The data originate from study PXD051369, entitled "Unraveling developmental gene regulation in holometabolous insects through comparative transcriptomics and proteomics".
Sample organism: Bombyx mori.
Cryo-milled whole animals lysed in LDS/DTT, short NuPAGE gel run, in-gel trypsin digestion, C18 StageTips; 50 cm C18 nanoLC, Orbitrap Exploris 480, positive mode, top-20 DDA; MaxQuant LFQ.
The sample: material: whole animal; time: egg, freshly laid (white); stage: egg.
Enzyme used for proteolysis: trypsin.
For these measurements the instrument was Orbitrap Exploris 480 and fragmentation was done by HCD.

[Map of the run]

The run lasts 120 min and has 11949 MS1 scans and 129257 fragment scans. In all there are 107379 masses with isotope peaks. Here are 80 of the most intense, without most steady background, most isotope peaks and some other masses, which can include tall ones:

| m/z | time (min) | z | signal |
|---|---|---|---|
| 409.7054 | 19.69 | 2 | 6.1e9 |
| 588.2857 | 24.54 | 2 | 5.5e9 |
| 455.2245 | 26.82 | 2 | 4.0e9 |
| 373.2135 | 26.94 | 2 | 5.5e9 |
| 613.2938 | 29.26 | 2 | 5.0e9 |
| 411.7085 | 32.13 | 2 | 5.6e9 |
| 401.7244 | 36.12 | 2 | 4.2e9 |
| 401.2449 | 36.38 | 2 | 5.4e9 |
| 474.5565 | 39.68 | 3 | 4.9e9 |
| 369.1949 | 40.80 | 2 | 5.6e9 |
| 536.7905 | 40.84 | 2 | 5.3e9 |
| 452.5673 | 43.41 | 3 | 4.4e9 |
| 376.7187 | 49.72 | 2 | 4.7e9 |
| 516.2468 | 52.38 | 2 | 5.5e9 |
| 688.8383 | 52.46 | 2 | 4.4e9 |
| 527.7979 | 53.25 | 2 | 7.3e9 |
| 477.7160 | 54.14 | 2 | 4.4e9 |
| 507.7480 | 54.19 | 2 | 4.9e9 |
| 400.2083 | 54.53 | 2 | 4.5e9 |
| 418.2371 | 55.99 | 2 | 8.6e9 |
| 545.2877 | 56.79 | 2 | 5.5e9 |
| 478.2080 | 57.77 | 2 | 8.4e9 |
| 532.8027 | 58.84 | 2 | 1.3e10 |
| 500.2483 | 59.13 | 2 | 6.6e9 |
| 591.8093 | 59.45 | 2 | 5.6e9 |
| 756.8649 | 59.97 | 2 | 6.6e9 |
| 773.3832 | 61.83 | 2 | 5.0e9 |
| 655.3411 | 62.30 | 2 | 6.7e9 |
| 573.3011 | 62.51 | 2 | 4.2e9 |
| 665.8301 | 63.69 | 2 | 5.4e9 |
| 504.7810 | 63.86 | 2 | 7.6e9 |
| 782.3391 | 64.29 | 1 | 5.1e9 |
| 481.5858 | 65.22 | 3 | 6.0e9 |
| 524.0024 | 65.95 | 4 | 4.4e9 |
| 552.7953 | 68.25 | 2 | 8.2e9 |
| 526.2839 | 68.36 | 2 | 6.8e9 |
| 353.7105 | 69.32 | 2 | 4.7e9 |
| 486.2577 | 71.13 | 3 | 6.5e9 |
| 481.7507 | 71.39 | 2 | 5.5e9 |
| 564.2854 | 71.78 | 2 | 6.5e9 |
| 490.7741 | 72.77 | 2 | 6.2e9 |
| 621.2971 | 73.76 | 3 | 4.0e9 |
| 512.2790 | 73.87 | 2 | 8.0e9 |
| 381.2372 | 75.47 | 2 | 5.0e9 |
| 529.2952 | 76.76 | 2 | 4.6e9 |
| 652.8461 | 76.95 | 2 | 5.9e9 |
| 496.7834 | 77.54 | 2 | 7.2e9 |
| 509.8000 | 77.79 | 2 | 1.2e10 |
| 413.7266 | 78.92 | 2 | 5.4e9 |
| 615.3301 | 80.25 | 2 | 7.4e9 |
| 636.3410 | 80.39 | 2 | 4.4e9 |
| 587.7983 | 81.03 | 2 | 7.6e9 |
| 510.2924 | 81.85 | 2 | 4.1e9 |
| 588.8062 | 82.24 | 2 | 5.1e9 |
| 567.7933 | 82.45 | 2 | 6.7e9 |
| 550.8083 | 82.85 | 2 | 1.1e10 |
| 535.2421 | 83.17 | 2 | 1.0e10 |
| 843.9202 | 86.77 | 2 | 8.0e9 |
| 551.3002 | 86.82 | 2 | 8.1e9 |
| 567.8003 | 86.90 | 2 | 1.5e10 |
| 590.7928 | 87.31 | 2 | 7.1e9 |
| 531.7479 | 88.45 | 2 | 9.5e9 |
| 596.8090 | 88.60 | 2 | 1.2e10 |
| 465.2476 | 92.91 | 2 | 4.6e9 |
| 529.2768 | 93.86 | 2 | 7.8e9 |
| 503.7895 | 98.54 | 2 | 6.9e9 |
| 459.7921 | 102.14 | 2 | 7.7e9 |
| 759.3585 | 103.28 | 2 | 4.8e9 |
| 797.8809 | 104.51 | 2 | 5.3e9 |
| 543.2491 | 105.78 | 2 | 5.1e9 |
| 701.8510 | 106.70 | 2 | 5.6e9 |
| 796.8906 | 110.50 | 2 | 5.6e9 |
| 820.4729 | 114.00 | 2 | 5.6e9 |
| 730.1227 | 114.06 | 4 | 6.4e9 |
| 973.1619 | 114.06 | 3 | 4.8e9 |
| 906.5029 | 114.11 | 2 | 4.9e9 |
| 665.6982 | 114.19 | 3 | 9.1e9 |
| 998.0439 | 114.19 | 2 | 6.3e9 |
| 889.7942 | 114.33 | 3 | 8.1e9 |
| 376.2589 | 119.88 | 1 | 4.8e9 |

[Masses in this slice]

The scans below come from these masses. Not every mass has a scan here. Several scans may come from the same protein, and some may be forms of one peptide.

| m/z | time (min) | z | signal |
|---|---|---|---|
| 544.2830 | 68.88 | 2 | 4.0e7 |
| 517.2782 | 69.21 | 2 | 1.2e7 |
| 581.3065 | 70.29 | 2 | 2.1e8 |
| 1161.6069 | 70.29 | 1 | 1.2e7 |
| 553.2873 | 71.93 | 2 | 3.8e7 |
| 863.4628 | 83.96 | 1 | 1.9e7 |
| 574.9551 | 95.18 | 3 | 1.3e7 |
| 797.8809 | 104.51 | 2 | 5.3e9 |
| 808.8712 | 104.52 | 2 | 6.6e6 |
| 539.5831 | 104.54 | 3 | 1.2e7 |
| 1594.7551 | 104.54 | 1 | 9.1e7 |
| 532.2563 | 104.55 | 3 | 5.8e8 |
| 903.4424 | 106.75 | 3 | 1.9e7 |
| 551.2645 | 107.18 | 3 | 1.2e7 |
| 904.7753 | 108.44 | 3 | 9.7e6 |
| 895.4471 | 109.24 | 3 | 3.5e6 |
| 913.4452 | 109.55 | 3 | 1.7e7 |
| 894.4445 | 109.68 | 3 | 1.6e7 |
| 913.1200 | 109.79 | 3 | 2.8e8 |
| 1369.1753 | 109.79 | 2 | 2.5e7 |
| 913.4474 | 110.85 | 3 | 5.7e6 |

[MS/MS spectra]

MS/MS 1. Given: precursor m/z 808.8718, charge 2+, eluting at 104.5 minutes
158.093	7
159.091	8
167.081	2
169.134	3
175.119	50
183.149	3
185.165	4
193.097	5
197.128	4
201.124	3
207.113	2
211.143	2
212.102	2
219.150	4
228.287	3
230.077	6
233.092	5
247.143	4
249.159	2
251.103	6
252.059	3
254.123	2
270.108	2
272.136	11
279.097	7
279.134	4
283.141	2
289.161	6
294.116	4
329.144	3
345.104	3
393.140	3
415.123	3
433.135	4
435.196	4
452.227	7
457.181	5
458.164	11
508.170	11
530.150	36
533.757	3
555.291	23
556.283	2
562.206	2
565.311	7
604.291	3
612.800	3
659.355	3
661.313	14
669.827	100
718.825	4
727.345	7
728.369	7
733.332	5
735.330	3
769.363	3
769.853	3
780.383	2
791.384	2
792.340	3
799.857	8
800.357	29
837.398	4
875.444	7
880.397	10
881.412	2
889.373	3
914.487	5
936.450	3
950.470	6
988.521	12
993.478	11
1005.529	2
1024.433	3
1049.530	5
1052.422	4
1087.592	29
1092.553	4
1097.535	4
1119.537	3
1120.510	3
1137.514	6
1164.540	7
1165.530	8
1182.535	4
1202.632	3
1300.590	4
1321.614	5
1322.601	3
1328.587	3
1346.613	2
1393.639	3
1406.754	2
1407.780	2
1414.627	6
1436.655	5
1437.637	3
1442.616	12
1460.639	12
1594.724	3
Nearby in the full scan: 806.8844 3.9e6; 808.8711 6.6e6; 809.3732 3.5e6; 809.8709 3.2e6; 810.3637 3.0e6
Fragment annotation: y1-NH3 158.093, y1 175.119, int(DN) 230.077, a2 251.103, int(ND[+21.9819]) 252.059, y2-NH3 272.136, b2 279.097, y2 289.161, b3 393.140, y3-NH3 435.196, y3 452.227, b4 530.150, y4 565.311, y9-NH3^2+ 604.291, y9^2+ 612.800, y10-NH3^2+ 661.313, y10^2+ 669.827, y11-NH3^2+ 718.825, y11^2+ 727.345, y5 728.369, precursor-H2O^2+ 799.857, precursor-NH3^2+ 800.357, y6 875.444, b7 889.373, y7 988.521, a8 1024.433, b8 1052.422, y8 1087.592, b9 1165.530, a10 1300.590, y10-NH3 1321.614, b10 1328.587, a11 1414.627, y11-NH3 1436.655, b11 1442.616
Sequences that fit:
#1 YDNDVLFYIYNR, carrying a sodium ion in place of a proton (+21.982 Da) at an undetermined site 90%

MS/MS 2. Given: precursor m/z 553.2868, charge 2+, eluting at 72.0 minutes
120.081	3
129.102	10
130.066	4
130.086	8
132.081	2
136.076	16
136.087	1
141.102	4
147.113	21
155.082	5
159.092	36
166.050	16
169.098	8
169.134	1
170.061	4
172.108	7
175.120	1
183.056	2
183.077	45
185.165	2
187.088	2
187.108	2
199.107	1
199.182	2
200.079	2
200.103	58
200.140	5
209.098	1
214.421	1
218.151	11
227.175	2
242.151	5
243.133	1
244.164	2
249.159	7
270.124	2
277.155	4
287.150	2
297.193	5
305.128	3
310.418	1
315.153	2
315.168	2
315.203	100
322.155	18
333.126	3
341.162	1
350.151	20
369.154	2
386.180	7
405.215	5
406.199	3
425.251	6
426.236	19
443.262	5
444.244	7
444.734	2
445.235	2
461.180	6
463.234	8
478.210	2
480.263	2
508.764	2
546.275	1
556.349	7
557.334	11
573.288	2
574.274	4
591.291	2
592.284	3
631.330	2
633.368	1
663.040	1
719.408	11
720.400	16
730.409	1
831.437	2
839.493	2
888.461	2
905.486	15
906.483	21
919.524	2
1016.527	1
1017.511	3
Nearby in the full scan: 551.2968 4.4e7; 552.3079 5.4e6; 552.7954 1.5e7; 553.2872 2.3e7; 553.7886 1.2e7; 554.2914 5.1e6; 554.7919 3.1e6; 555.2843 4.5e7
Fragment annotation: y1-H2O 129.102, y1-NH3 130.086, imm Y 136.076, int(PA-CO) 141.102, y1 147.113, imm W 159.092, int(PA) 169.098, a2 172.108, b2-NH3 183.077, b2 200.103, y2-H2O 200.140, y2 218.151, int(LQ[+0.9840]) 243.133, int(YL-CO) 249.159, int(YL) 277.155, y3-H2O 297.193, y3 315.203, int(WY-CO) 322.155, int(WY) 350.151, b3-NH3 369.154, b3 386.180, int(YLQ[+0.9840]) 406.199, y4-H2O 426.236, y4 444.244, y7-NH3^2+ 445.235, int(WYL) 463.234, int(QWY) 478.210, y5 557.334, int(QWYL) 591.291, y6 720.400, y7 906.483, y8-NH3 1017.511
Sequences that fit:
#1 AQWYLQ[+0.9840]PAK 50%
#2 other 50%

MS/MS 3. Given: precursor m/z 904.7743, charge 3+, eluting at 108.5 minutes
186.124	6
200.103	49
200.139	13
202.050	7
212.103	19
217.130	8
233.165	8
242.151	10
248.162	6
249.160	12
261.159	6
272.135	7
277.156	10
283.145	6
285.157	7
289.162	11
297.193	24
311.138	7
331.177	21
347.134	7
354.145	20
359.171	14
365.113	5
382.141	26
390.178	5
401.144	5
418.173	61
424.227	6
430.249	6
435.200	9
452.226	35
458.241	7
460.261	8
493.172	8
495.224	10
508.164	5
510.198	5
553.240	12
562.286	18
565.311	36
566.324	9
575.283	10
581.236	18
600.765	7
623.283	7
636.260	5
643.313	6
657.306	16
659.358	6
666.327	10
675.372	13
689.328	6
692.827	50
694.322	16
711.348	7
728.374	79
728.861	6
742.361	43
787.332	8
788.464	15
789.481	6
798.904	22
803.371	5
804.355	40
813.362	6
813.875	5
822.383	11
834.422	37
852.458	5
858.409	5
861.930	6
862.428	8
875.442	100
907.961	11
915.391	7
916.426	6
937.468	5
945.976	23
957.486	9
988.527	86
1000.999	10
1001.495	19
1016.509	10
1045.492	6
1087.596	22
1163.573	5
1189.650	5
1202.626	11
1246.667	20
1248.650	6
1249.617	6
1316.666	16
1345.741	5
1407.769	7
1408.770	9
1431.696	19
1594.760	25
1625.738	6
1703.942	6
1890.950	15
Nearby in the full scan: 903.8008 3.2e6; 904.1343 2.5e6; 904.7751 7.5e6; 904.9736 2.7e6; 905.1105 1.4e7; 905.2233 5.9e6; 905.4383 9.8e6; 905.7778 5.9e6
Against scan 1, the neutral mass is about 1095.57 Da heavier. Shared peaks include scan 1's y2, y3, y4, y5, y6, y7 and y8. Moved by the same mass: that scan's b4 to 1625.738 (b13 here).
Fragment annotation: b2 200.103, int(AK) 200.139, int(LF-CO) 233.165, int(LQ) 242.151, int(YL-CO) 249.160, int(LF) 261.159, y2-NH3 272.135, int(YL) 277.156, int(FY-CO) 283.145, y2 289.162, int(PAK) 297.193, int(FY) 311.138, int(QW[+31.9898]) 347.134, int(W[+31.9898]Y-CO) 354.145, int(W[+31.9898]Y) 382.141, a3 390.178, b3-NH3 401.144, b3 418.173, int(LFY) 424.227, y3-NH3 435.200, y3 452.226, int(W[+31.9898]YL) 495.224, int(QW[+31.9898]Y) 510.198, a4 553.240, y4 565.311, int(PAKYD) 575.283, b4 581.236, int(QW[+31.9898]YL) 623.283, a5 666.327, int(PAKYDN) 689.328, b5 694.322, y5-NH3 711.348, y5 728.374, b13^2+ 813.362, b6 822.383, y6-NH3 858.409, y13^2+ 861.930, y13^2+ isotope 862.428, y6 875.442, y15-NH3^2+ 937.468, y15^2+ 945.976, y7 988.527, y16-H2O^2+ 1000.999, y16-NH3^2+ 1001.495, y8 1087.596, y9 1202.626, y10 1316.666, y11 1431.696, y12 1594.760, b13 1625.738, y15 1890.950
Sequences that fit:
#1 AQW[+31.9898]YLQPAKYDNDVLFYIYNR 90%

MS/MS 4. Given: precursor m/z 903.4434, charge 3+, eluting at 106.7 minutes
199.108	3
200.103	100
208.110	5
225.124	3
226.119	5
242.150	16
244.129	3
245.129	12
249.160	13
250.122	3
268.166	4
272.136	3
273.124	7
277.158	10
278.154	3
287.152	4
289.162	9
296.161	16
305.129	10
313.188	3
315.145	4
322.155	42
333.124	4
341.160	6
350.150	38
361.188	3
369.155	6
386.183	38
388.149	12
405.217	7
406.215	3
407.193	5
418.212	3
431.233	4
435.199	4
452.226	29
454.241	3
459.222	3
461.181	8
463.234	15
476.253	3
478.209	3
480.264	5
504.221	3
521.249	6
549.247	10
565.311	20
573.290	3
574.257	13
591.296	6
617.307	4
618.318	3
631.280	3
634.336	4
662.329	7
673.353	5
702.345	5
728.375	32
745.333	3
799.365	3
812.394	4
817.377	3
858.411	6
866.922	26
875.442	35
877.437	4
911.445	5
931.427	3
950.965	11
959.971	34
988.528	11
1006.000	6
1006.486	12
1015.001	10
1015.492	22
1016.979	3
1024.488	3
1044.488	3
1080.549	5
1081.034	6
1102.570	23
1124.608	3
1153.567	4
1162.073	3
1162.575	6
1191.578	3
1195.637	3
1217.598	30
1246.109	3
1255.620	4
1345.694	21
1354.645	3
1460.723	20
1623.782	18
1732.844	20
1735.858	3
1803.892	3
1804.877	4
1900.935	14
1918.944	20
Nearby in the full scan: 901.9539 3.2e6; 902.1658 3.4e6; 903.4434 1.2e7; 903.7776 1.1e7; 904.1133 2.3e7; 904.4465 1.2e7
Fragment annotation: no ion series assigned
Sequences that fit: no reliable match

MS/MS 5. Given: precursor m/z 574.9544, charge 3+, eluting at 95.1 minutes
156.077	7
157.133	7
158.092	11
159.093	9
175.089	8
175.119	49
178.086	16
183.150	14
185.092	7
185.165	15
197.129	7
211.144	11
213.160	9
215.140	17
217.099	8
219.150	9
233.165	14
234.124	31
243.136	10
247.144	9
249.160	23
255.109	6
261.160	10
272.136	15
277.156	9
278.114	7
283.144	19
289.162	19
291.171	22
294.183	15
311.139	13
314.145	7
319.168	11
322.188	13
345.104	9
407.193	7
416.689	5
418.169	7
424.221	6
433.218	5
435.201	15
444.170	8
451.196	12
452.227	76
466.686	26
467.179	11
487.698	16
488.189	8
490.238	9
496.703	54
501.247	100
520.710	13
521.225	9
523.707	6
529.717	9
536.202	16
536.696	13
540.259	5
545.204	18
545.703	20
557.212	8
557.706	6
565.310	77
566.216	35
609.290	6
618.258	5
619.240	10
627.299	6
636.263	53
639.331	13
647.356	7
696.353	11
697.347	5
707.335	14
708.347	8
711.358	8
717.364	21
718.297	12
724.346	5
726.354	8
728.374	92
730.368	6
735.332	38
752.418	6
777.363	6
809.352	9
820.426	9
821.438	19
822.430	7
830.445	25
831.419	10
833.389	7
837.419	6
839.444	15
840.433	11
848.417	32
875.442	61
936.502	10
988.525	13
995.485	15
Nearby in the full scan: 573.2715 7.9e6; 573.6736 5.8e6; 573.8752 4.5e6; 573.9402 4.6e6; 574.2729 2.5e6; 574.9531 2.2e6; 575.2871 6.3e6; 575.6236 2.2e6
Relative to scan 1, this peptide measures about 106.11 Da heavier. Shared peaks include scan 1's y1, y2, y3, y4, y5, y6 and y7. Moved by the same mass: that scan's b4 to 636.263 (b5 here), b7 to 995.485 (b8 here).
Fragment annotation: y1-NH3 158.092, y1 175.119, y2-NH3 272.136, y2 289.162, int(DND) 345.104, b3 407.193, int(LFY) 424.221, y3-NH3 435.201, int(DNDV) 444.170, y3 452.227, y4 565.310, b5-H2O 618.258, b5-NH3 619.240, b5 636.263, a6 707.335, y5 728.374, b6 735.332, a7 820.426, b7 848.417, y6 875.442, y7 988.525, b8 995.485
Sequences that fit:
#1 KYDNDVLFYIYNR 99%

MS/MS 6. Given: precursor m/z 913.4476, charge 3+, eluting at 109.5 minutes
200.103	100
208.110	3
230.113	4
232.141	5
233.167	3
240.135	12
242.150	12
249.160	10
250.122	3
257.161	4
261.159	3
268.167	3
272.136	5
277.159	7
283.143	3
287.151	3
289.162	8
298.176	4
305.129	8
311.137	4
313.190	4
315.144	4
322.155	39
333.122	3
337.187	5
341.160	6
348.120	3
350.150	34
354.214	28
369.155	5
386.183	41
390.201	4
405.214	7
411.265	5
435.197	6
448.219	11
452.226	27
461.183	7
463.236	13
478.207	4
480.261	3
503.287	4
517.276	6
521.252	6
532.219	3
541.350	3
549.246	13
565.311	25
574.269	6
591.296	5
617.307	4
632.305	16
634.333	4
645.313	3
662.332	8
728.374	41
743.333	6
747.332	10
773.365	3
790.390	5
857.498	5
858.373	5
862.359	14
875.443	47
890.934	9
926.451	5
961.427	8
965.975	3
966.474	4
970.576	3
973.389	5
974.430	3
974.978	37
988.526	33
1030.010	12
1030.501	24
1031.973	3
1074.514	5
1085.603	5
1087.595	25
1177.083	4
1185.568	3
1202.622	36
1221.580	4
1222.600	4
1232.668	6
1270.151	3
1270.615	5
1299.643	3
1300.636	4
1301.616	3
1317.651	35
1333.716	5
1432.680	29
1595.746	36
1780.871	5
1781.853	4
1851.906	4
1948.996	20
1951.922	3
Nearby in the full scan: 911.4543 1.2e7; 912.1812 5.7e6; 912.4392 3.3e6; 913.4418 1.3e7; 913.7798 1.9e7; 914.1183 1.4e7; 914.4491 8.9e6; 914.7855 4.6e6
Compared with scan 3, the neutral mass is about 26.02 Da heavier. Shared peaks include that scan's y2, y3, y4, y5, y6, y7, y8 and y9.
Fragment annotation: b2 200.103, int(LF-CO) 233.167, int(LQ) 242.150, int(LF) 261.159, y2-NH3 272.136, int(FY-CO) 283.143, int(QW-CO) 287.151, y2 289.162, int(FY) 311.137, int(QW) 315.144, int(WY-CO) 322.155, int(WY) 350.150, b3-NH3 369.155, b3 386.183, int(YLQ) 405.214, y3-NH3 435.197, y3 452.226, int(WYL) 463.236, int(QWY) 478.207, a4 521.252, b4-NH3 532.219, b4 549.246, y4 565.311, int(QWYL) 591.296, a5 634.333, b5 662.332, y5 728.374, int(PAK[+58.0055]YDN) 747.332, b6-NH3 773.365, b6 790.390, y6 875.443, y13^2+ 890.934, y14^2+ 926.451, y15-H2O^2+ 965.975, y15-H2O^2+ isotope 966.474, y15^2+ 974.978, y7 988.526, y16-H2O^2+ 1030.010, y16-NH3^2+ 1030.501, y8 1087.595, y18^2+ 1177.083, y9 1202.622, y10-NH3 1299.643, y10-NH3 isotope 1300.636, y13 1780.871, y14 1851.906
Sequences that fit:
#1 AQWYLQPAK[+58.0055]YDNDVLFYIYNR 70%
#2 other 30%

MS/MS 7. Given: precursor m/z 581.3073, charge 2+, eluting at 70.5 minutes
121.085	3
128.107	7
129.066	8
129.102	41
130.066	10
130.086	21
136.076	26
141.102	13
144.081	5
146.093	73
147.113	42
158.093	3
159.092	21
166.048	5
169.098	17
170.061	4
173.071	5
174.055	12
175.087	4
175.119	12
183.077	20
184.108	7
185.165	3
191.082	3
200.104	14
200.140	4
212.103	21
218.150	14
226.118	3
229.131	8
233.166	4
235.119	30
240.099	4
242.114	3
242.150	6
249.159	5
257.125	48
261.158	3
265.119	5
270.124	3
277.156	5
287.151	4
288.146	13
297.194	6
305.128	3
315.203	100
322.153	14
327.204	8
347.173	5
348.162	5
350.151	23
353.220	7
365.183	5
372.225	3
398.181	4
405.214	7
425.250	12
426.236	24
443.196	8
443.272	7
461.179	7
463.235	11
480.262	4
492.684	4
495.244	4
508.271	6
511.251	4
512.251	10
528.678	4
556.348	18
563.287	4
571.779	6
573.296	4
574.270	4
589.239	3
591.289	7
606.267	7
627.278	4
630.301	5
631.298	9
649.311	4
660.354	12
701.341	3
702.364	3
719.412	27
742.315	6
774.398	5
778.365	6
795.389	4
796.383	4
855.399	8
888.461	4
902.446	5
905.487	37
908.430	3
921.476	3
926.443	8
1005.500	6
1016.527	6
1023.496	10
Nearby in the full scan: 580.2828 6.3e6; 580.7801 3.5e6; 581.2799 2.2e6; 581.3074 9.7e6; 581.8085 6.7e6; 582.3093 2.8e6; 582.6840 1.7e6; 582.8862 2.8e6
Fragment annotation: b1 129.066, y1-H2O 129.102, y1-NH3 130.086, imm Y 136.076, y1 147.113, imm W 159.092, y2-H2O 200.140, y2 218.150, a2 229.131, b2-NH3 240.099, b2 257.125, y3-H2O 297.194, y3 315.203, int(YLQ) 405.214, y4-H2O 425.250, y4-NH3 426.236, int(WYL) 463.235, y5 556.348, b4-NH3 589.239, b4 606.267, b5-H2O 701.341, y6 719.412, y7-NH3 888.461, y7 905.487, b7-H2O 926.443, y8-NH3 1016.527
Sequences that fit:
#1 [+57.0215]-AQWYLQPAK 85%
#2 other 15%

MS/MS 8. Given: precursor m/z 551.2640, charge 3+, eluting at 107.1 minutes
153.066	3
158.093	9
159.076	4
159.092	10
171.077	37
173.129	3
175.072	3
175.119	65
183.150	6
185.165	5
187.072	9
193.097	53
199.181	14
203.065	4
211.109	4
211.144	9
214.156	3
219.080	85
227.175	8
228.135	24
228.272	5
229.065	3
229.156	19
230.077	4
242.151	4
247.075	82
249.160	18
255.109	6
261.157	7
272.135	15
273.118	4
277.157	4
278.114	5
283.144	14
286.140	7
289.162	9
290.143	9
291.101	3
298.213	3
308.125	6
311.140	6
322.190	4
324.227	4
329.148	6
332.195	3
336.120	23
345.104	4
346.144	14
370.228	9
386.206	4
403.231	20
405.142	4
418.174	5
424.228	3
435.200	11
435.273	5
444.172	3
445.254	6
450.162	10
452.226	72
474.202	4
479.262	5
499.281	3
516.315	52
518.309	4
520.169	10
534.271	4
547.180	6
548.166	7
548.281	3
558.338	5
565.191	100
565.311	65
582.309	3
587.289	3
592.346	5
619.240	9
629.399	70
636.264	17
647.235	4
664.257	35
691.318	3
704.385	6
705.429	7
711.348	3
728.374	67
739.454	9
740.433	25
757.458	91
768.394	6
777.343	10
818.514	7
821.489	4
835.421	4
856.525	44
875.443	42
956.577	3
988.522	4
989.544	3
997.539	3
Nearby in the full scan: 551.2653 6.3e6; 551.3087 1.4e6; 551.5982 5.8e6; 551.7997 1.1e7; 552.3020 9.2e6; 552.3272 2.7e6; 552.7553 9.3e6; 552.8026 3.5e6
Fragment annotation: no ion series assigned
Sequences that fit: no peptide assigned

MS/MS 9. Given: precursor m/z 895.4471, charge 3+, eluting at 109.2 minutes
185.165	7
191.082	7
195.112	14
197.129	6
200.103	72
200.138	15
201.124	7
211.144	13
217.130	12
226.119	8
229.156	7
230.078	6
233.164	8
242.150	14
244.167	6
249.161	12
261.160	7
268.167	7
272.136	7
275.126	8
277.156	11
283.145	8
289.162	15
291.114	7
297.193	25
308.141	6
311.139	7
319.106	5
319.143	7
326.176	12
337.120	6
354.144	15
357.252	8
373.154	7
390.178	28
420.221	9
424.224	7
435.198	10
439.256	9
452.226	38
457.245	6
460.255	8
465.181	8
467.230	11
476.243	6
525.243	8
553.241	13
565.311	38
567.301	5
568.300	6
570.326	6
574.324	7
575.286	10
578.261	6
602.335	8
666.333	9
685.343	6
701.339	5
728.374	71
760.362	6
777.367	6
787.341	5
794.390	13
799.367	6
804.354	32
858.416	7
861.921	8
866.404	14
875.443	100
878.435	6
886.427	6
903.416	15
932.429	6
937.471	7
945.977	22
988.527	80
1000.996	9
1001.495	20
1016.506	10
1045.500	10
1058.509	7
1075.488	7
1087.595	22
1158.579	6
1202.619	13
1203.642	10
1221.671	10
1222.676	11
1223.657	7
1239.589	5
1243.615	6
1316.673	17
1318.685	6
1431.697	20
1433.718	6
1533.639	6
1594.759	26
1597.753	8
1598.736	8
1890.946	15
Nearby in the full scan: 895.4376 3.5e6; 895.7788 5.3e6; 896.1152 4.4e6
Against scan 3, the neutral mass is about 27.98 Da lighter. The peaks in common include that scan's y8, y9, y10, y11, y12, y13^2+, y15 and y15^2+. Shifted by that mass, divided by the ion's charge: scan 3's b4 to 553.241, b5 to 666.333, b6 to 794.390, b13^2+ to 799.367.
Fragment annotation: b2 200.103, int(AK) 200.138, int(QP) 226.119, int(DN) 230.078, int(LF-CO) 233.164, int(LQ) 242.150, int(YL-CO) 249.161, int(LF) 261.160, y2-NH3 272.136, int(YL) 277.156, int(FY-CO) 283.145, y2 289.162, int(PAK) 297.193, int(FY) 311.139, int(QW[+3.9949]) 319.143, int(W[+3.9949]Y) 354.144, b3-NH3 373.154, b3 390.178, int(LFY) 424.224, y3-NH3 435.198, y3 452.226, int(PAKY) 460.255, int(W[+3.9949]YL) 467.230, a4 525.243, b4 553.241, y4 565.311, int(PAKYD) 575.286, b5 666.333, y5 728.374, b6-NH3 777.367, b6 794.390, b13^2+ 799.367, y6-NH3 858.416, y13^2+ 861.921, y6 875.443, y15-NH3^2+ 937.471, y15^2+ 945.977, y7 988.527, y16-H2O^2+ 1000.996, y16-NH3^2+ 1001.495, y8 1087.595, y9 1202.619, y10 1316.673, y11 1431.697, y12 1594.759, y15 1890.946
Sequences that fit:
#1 AQW[+3.9949]YLQPAKYDNDVLFYIYNR 90%

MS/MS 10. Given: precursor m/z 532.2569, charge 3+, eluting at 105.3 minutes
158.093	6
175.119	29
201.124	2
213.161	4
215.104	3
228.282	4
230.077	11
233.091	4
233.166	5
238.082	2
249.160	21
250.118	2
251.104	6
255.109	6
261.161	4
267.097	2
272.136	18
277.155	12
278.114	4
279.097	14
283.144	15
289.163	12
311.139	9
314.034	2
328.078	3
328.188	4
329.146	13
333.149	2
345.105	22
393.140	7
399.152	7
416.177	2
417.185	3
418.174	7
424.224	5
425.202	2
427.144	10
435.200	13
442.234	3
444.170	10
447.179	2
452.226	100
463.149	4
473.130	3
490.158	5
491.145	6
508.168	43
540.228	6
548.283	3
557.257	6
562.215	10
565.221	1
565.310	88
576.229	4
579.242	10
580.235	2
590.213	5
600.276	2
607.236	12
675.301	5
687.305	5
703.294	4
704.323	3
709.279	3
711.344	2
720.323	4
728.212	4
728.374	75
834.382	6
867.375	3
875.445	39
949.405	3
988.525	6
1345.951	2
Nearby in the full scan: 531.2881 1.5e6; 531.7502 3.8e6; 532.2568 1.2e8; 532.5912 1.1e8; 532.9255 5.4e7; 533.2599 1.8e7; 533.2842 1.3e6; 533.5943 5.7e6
Relative to scan 1, this peptide measures about 21.98 Da lighter. The peaks in common include that scan's b3, y1, y2, y3, y4, y5, y6 and y7. Shifted by that mass: that scan's b4 to 508.168.
Fragment annotation: y1-NH3 158.093, y1 175.119, int(VL) 213.161, int(DV) 215.104, int(DN) 230.077, int(LF-CO) 233.166, int(YI-CO) 249.160, int(YN-CO) 250.118, a2 251.104, int(LF) 261.161, y2-NH3 272.136, int(YI) 277.155, int(YN) 278.114, b2 279.097, int(FY-CO) 283.144, y2 289.163, int(FY) 311.139, int(DVL) 328.188, int(NDV) 329.146, int(DND) 345.105, b3 393.140, int(LFY) 424.224, y3-NH3 435.200, int(DNDV) 444.170, y3 452.226, b4-H2O 490.158, b4-NH3 491.145, b4 508.168, y4-NH3 548.283, y4 565.310, a5 579.242, b5-NH3 590.213, b5 607.236, b6-NH3 703.294, y5-NH3 711.344, b6 720.323, y5 728.374, y6 875.445, y7 988.525
Sequences that fit:
#1 YDNDVLFYIYNR 99%

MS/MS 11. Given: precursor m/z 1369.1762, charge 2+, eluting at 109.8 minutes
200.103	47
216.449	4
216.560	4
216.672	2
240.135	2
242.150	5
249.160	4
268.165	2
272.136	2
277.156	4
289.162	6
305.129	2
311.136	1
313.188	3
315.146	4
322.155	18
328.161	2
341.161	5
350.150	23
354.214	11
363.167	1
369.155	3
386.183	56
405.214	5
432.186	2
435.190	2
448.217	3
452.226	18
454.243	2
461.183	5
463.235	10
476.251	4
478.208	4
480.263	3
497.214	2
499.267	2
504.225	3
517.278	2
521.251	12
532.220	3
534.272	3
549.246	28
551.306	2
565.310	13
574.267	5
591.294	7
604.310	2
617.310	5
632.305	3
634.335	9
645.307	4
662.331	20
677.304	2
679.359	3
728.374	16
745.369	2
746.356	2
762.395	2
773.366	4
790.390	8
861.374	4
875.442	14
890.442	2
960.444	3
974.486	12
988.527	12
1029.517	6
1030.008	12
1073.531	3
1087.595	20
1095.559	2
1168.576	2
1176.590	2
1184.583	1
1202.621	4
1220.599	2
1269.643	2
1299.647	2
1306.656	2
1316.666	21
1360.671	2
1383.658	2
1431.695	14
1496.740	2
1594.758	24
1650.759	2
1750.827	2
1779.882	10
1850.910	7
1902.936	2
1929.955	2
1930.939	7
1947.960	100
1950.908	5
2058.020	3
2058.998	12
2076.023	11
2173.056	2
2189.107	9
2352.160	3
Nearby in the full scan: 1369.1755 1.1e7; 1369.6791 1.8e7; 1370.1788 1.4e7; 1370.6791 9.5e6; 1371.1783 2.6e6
Against scan 3, this peptide measures about 25.04 Da heavier. The peaks in common include scan 3's y5, y6, y7, y8, y9, y10, y11 and y12. Shifted by that mass: scan 3's b13 to 1650.759.
Fragment annotation: b2 200.103, int(LQ) 242.150, int(YL-CO) 249.160, y2-NH3 272.136, int(YL) 277.156, y2 289.162, int(QW) 315.146, int(WY-CO) 322.155, int(WY) 350.150, int(PAK[+57.0215]) 354.214, b3-NH3 369.155, b3 386.183, int(YLQ) 405.214, y3 452.226, int(WYL) 463.235, int(QWY) 478.208, int(PAK[+57.0215]Y) 517.278, a4 521.251, b4-NH3 532.220, b4 549.246, y4 565.310, int(QWYL) 591.294, int(PAK[+57.0215]YD) 632.305, a5 634.335, b5-NH3 645.307, b5 662.331, y5 728.374, a6 762.395, b6-NH3 773.366, b6 790.390, y6 875.442, y13^2+ 890.442, y15^2+ 974.486, y7 988.527, y16-H2O^2+ 1029.517, y16-NH3^2+ 1030.008, y8 1087.595, y18^2+ 1176.590, y9 1202.621, y10-NH3 1299.647, b10 1306.656, y10 1316.666, precursor-NH3^2+ 1360.671, y11 1431.695, y12 1594.758, b13 1650.759, y13 1779.882, y14 1850.910, y15-H2O 1929.955, y15-NH3 1930.939, y15 1947.960, y16-H2O 2058.020, y16-NH3 2058.998, y16 2076.023, b17 2173.056, y17 2189.107, y18 2352.160
Sequences that fit:
#1 AQWYLQPAK[+57.0215]YDNDVLFYIYNR 90%

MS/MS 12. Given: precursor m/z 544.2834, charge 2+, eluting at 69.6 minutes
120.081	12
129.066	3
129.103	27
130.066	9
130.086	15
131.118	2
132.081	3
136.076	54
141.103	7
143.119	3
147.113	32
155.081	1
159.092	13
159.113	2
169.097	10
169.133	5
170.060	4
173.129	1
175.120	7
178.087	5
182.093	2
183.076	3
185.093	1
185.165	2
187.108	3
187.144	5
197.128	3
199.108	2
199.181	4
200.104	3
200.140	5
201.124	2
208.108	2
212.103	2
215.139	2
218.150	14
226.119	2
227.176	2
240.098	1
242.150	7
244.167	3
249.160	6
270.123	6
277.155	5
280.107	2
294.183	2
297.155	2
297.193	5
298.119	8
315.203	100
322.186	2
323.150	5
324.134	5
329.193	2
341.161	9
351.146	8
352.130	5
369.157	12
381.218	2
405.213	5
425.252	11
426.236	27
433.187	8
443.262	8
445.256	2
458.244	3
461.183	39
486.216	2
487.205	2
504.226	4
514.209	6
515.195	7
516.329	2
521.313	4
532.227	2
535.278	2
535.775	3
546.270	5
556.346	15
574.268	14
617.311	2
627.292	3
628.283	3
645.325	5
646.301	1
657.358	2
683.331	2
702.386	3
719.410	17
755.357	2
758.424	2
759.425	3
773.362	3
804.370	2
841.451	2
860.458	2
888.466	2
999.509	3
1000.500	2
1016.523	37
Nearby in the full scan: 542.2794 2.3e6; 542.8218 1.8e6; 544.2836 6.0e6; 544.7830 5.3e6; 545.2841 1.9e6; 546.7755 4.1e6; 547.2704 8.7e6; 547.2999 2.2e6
Fragment annotation: y1-H2O 129.103, y1-NH3 130.086, imm Y 136.076, int(PA-CO) 141.103, y1 147.113, a2 155.081, imm W 159.092, int(PA) 169.097, b2 183.076, y2-H2O 200.140, y2-NH3 201.124, y2 218.150, int(QP) 226.119, int(LQ) 242.150, int(YL-CO) 249.160, int(Q[-17.0265]W-CO) 270.123, int(YL) 277.155, int(QPA) 297.155, y3-H2O 297.193, int(Q[-17.0265]W) 298.119, y3 315.203, a3 341.161, b3-H2O 351.146, b3-NH3 352.130, b3 369.157, int(YLQ) 405.213, y4-H2O 425.252, y4-NH3 426.236, y4 443.262, int(Q[-17.0265]WY) 461.183, b4-H2O 514.209, b4-NH3 515.195, precursor-H2O^2+ 535.278, precursor-NH3^2+ 535.775, y5 556.346, int(Q[-17.0265]WYL) 574.268, b5-H2O 627.292, b5-NH3 628.283, y6-NH3 702.386, y6 719.410, b6-H2O 755.357, b6 773.362, y7-NH3 888.466, y8 1016.523
Sequences that fit:
#1 AQ[-17.0265]WYLQPAK 40%
#2 other 60%

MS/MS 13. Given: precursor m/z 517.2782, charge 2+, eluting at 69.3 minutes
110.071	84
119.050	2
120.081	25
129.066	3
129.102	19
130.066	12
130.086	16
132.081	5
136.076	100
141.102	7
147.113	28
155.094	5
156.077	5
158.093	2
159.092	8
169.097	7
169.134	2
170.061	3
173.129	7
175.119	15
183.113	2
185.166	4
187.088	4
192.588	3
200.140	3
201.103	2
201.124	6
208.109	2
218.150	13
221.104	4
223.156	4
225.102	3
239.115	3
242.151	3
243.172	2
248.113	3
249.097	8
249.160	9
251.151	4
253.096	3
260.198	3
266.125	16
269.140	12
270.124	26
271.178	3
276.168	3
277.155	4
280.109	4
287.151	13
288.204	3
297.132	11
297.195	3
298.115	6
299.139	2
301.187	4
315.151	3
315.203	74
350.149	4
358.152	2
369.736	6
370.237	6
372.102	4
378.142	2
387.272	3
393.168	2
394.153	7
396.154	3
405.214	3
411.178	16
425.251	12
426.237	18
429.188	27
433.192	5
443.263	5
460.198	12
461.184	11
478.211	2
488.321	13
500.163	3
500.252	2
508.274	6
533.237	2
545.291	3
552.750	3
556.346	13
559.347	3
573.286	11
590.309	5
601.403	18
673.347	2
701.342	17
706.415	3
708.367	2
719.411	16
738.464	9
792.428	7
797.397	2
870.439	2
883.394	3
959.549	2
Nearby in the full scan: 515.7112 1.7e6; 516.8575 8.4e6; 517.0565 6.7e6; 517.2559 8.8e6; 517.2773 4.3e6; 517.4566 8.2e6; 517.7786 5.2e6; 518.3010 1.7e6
Against scan 7, the neutral mass is about 128.06 Da lighter. The peaks in common include that scan's y1, y2, y3, y5 and y6. Moved by the same mass: scan 7's b4 to 478.211 (b3 here).
Fragment annotation: y1-H2O 129.102, y1-NH3 130.086, imm Y 136.076, int(PA-CO) 141.102, y1 147.113, imm W 159.092, int(PA) 169.097, y2-H2O 200.140, y2-NH3 201.124, y2 218.150, int(LQ) 242.151, int(YL-CO) 249.160, int(YL) 277.155, a2 287.151, b2-H2O 297.132, y3-H2O 297.195, y3 315.203, int(WY) 350.149, int(YLQ) 405.214, y4-H2O 425.251, y4-NH3 426.237, y4 443.263, b3-H2O 460.198, b3-NH3 461.184, b3 478.211, precursor-H2O^2+ 508.274, y5 556.346, b4-H2O 573.286, b5-H2O 701.342, y6 719.411
Sequences that fit:
#1 QWYLQPAK 99%

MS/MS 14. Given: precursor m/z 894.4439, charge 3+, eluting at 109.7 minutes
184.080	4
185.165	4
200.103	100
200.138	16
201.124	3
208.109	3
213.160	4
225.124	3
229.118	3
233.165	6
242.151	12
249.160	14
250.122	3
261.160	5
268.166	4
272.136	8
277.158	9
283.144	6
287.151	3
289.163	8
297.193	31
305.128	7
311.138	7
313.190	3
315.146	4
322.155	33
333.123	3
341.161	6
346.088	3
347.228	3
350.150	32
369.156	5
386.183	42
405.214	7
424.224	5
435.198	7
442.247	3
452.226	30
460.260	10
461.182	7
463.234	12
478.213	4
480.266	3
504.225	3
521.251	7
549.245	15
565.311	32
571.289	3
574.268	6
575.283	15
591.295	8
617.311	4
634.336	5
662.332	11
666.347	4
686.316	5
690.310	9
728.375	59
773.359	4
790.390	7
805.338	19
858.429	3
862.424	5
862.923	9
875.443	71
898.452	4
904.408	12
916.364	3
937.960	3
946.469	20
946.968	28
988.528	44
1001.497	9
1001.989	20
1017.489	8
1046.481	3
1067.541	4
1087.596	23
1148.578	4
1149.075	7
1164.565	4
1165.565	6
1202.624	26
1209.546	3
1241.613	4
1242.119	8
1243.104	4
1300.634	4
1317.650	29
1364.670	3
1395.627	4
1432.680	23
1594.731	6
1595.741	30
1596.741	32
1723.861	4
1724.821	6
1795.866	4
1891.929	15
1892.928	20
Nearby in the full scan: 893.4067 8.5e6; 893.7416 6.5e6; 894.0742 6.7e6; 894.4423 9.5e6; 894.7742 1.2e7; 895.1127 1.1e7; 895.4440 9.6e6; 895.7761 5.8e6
Relative to scan 11, the neutral mass is about 56.03 Da lighter. Recurring here: scan 11's y2, y3, y4, y5, y6, y7, y8 and y9. Shifted by that mass, divided by the ion's charge: that scan's b13 to 1594.731, y13^2+ to 862.424, y15 to 1891.929, y15^2+ to 946.469, y18^2+ to 1148.578.
Fragment annotation: int(VL-CO) 185.165, b2 200.103, int(AK) 200.138, int(VL) 213.160, int(LF-CO) 233.165, int(LQ) 242.151, int(YL-CO) 249.160, int(LF) 261.160, y2-NH3 272.136, int(YL) 277.158, int(FY-CO) 283.144, int(QW-CO) 287.151, y2 289.163, int(PAK) 297.193, int(FY) 311.138, int(QW) 315.146, int(WY-CO) 322.155, int(DN[+0.9840]D) 346.088, int(WY) 350.150, b3-NH3 369.156, b3 386.183, int(YLQ) 405.214, int(LFY) 424.224, y3-NH3 435.198, y3 452.226, int(PAKY) 460.260, int(WYL) 463.234, int(QWY) 478.213, a4 521.251, b4 549.245, y4 565.311, int(PAKYD) 575.283, int(QWYL) 591.295, a5 634.336, b5 662.332, int(PAKYDN[+0.9840]) 690.310, y5 728.375, b6-NH3 773.359, b6 790.390, y13^2+ 862.424, y13^2+ isotope 862.923, y6 875.443, y15-NH3^2+ 937.960, y15^2+ 946.469, y15^2+ isotope 946.968, y7 988.528, y16-H2O^2+ 1001.497, y16-NH3^2+ 1001.989, y8 1087.596, y18^2+ 1148.578, y18^2+ isotope 1149.075, y9 1202.624, y19^2+ 1241.613, y19^2+ isotope 1242.119, y10-NH3 1300.634, y10 1317.650, b11 1364.670, y11 1432.680, b13 1594.731, y12 1595.741, y12 isotope 1596.741, y15 1891.929, y15 isotope 1892.928
Sequences that fit:
#1 AQWYLQPAKYDN[+0.9840]DVLFYIYNR 99%

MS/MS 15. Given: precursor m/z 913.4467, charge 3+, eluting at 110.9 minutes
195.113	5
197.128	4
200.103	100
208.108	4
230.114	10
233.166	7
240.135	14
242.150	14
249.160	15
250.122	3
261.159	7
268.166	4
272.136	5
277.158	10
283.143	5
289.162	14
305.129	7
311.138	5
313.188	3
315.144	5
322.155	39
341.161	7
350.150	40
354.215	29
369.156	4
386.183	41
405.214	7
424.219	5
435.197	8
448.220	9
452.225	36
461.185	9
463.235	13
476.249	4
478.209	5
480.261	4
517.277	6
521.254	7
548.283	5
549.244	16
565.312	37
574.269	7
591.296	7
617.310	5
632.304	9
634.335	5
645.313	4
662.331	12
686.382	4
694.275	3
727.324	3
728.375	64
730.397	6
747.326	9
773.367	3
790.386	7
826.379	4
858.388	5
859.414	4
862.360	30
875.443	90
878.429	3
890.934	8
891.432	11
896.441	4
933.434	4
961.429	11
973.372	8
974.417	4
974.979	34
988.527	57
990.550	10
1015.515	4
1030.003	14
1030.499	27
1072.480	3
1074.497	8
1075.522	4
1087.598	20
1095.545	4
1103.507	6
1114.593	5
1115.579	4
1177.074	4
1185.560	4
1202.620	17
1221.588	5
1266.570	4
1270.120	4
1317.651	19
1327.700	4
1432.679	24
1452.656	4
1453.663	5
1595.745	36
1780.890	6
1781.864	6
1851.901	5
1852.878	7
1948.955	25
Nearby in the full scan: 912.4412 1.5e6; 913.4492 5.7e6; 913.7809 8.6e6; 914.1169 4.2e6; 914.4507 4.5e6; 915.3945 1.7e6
Compared with scan 11, the neutral mass is about 0.98 Da heavier. The peaks in common include scan 11's y2, y3, y4, y5, y6, y7, y8 and y9. Shifted by that mass, divided by the ion's charge: scan 11's y13^2+ to 890.934, y14 to 1851.901, y15 to 1948.955, y15^2+ to 974.979, y18^2+ to 1177.074.
Fragment annotation: b2 200.103, int(LF-CO) 233.166, int(LQ) 242.150, int(YL-CO) 249.160, int(LF) 261.159, y2-NH3 272.136, int(YL) 277.158, int(FY-CO) 283.143, y2 289.162, int(FY) 311.138, int(QW) 315.144, int(WY-CO) 322.155, int(WY) 350.150, b3-NH3 369.156, b3 386.183, int(YLQ) 405.214, y3-NH3 435.197, y3 452.225, int(WYL) 463.235, int(QWY) 478.209, a4 521.254, y4-NH3 548.283, b4 549.244, y4 565.312, int(QWYL) 591.296, a5 634.335, b5 662.331, y5 728.375, b6-NH3 773.367, b6 790.386, b13^2+ 826.379, y6 875.443, y13^2+ 890.934, y13^2+ isotope 891.432, y15^2+ 974.979, y7 988.527, y16-H2O^2+ 1030.003, y16-NH3^2+ 1030.499, y8 1087.598, y17^2+ 1095.545, y18^2+ 1177.074, y9 1202.620, y19^2+ 1270.120, y14 1851.901, y15 1948.955
Sequences that fit:
#1 AQWYLQPAK[+58.0055]YDNDVLFYIYNR 70%
#2 other 30%

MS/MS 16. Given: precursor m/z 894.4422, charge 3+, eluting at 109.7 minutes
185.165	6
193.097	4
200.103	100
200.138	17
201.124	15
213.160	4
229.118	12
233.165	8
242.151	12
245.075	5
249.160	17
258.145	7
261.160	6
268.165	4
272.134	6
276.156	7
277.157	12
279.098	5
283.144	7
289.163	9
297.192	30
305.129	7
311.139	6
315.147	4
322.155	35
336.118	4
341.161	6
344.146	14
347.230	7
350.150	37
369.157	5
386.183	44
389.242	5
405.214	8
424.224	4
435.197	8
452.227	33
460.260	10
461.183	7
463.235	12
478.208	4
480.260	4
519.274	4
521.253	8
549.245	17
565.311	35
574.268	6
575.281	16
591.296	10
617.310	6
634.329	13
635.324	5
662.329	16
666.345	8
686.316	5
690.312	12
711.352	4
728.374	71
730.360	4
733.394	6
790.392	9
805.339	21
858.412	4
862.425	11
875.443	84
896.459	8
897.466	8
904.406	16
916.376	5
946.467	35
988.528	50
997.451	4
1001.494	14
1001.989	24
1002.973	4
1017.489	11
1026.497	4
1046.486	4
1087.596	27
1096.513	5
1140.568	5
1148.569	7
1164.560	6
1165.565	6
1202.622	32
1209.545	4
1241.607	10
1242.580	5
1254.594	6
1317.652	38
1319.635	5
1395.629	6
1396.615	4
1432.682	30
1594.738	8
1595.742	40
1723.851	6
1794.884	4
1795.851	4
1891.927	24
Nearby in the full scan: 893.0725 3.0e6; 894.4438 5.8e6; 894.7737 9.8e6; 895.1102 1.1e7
Same precursor as scan 14 and at about the same time. The peaks in common include scan 14's y10, y11, y12, y13^2+, y15, y15^2+, y18^2+ and y19^2+.
Fragment annotation: int(VL-CO) 185.165, b2 200.103, int(AK) 200.138, int(VL) 213.160, int(LF-CO) 233.165, int(LQ) 242.151, int(YL-CO) 249.160, int(LF) 261.160, y2-NH3 272.134, int(YL) 277.157, int(YD) 279.098, int(FY-CO) 283.144, y2 289.163, int(PAK) 297.192, int(FY) 311.139, int(QW) 315.147, int(WY-CO) 322.155, int(WY) 350.150, b3-NH3 369.157, b3 386.183, int(YLQ) 405.214, int(LFY) 424.224, y3-NH3 435.197, y3 452.227, int(PAKY) 460.260, int(WYL) 463.235, int(QWY) 478.208, a4 521.253, b4 549.245, y4 565.311, int(PAKYD) 575.281, int(QWYL) 591.296, b5 662.329, int(PAKYDN[+0.9840]) 690.312, y5-NH3 711.352, y5 728.374, b6 790.392, y6-NH3 858.412, y13^2+ 862.425, y6 875.443, y15^2+ 946.467, y7 988.528, y16-H2O^2+ 1001.494, y16-NH3^2+ 1001.989, y8 1087.596, y18^2+ 1148.569, y9 1202.622, y19^2+ 1241.607, y10 1317.652, y11 1432.682, y12 1595.742, y13 1723.851, y14 1794.884, y15 1891.927
Sequences that fit:
#1 AQWYLQPAKYDN[+0.9840]DVLFYIYNR 99%

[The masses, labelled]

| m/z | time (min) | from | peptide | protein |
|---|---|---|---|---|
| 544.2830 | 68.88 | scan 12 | AQ[-17.0265]WYLQPAK (only a guess) | LP3 (or a close relative), if the peptide is right |
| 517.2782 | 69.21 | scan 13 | QWYLQPAK | LP3 (or a close relative) |
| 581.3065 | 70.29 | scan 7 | [+57.0215]-AQWYLQPAK | LP3 (or a close relative) |
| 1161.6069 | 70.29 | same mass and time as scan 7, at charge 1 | [+57.0215]-AQWYLQPAK | LP3 (or a close relative) |
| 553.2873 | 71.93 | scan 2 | AQWYLQ[+0.9840]PAK (only a guess) | LP3 (or a close relative), if the peptide is right |
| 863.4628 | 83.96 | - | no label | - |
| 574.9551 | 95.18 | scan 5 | KYDNDVLFYIYNR | LP3 (or a close relative) |
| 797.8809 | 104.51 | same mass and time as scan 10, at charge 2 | YDNDVLFYIYNR | LP3 (or a close relative) |
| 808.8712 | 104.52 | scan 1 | YDNDVLFYIYNR with a sodium ion in place of a proton (+21.982 Da) (unlocalised) | LP3 (or a close relative) |
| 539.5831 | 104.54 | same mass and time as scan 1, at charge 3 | YDNDVLFYIYNR + a sodium ion in place of a proton (+21.982 Da) (site open) | LP3 (or a close relative) |
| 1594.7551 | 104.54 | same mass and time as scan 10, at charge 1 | YDNDVLFYIYNR | LP3 (or a close relative) |
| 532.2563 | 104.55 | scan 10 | YDNDVLFYIYNR | LP3 (or a close relative) |
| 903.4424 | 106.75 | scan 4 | no label | - |
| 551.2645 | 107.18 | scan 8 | no label | - |
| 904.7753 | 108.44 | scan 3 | AQW[+31.9898]YLQPAKYDNDVLFYIYNR | LP3 (or a close relative) |
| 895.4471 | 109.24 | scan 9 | AQW[+3.9949]YLQPAKYDNDVLFYIYNR | LP3 (or a close relative) |
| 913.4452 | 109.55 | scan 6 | AQWYLQPAK[+58.0055]YDNDVLFYIYNR (uncertain) | LP3 (or a close relative), if the peptide is right |
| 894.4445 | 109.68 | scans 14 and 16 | AQWYLQPAKYDN[+0.9840]DVLFYIYNR | LP3 (or a close relative) |
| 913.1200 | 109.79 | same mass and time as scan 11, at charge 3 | AQWYLQPAK[+57.0215]YDNDVLFYIYNR | LP3 (or a close relative) |
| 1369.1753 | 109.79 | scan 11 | AQWYLQPAK[+57.0215]YDNDVLFYIYNR | LP3 (or a close relative) |
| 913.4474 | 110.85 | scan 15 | AQWYLQPAK[+58.0055]YDNDVLFYIYNR (uncertain) | LP3 (or a close relative), if the peptide is right |

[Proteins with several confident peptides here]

- Scans 1, 3, 5, 7, 9, 10, 11, 13, 14 and 16: 5 peptides of Low molecular mass lipoprotein 3 (LP3, Q00802). These scans cover residues 195-215 of its 256 residues. Each could also come from a close relative. Scans 2, 6, 12 and 15 may belong here too.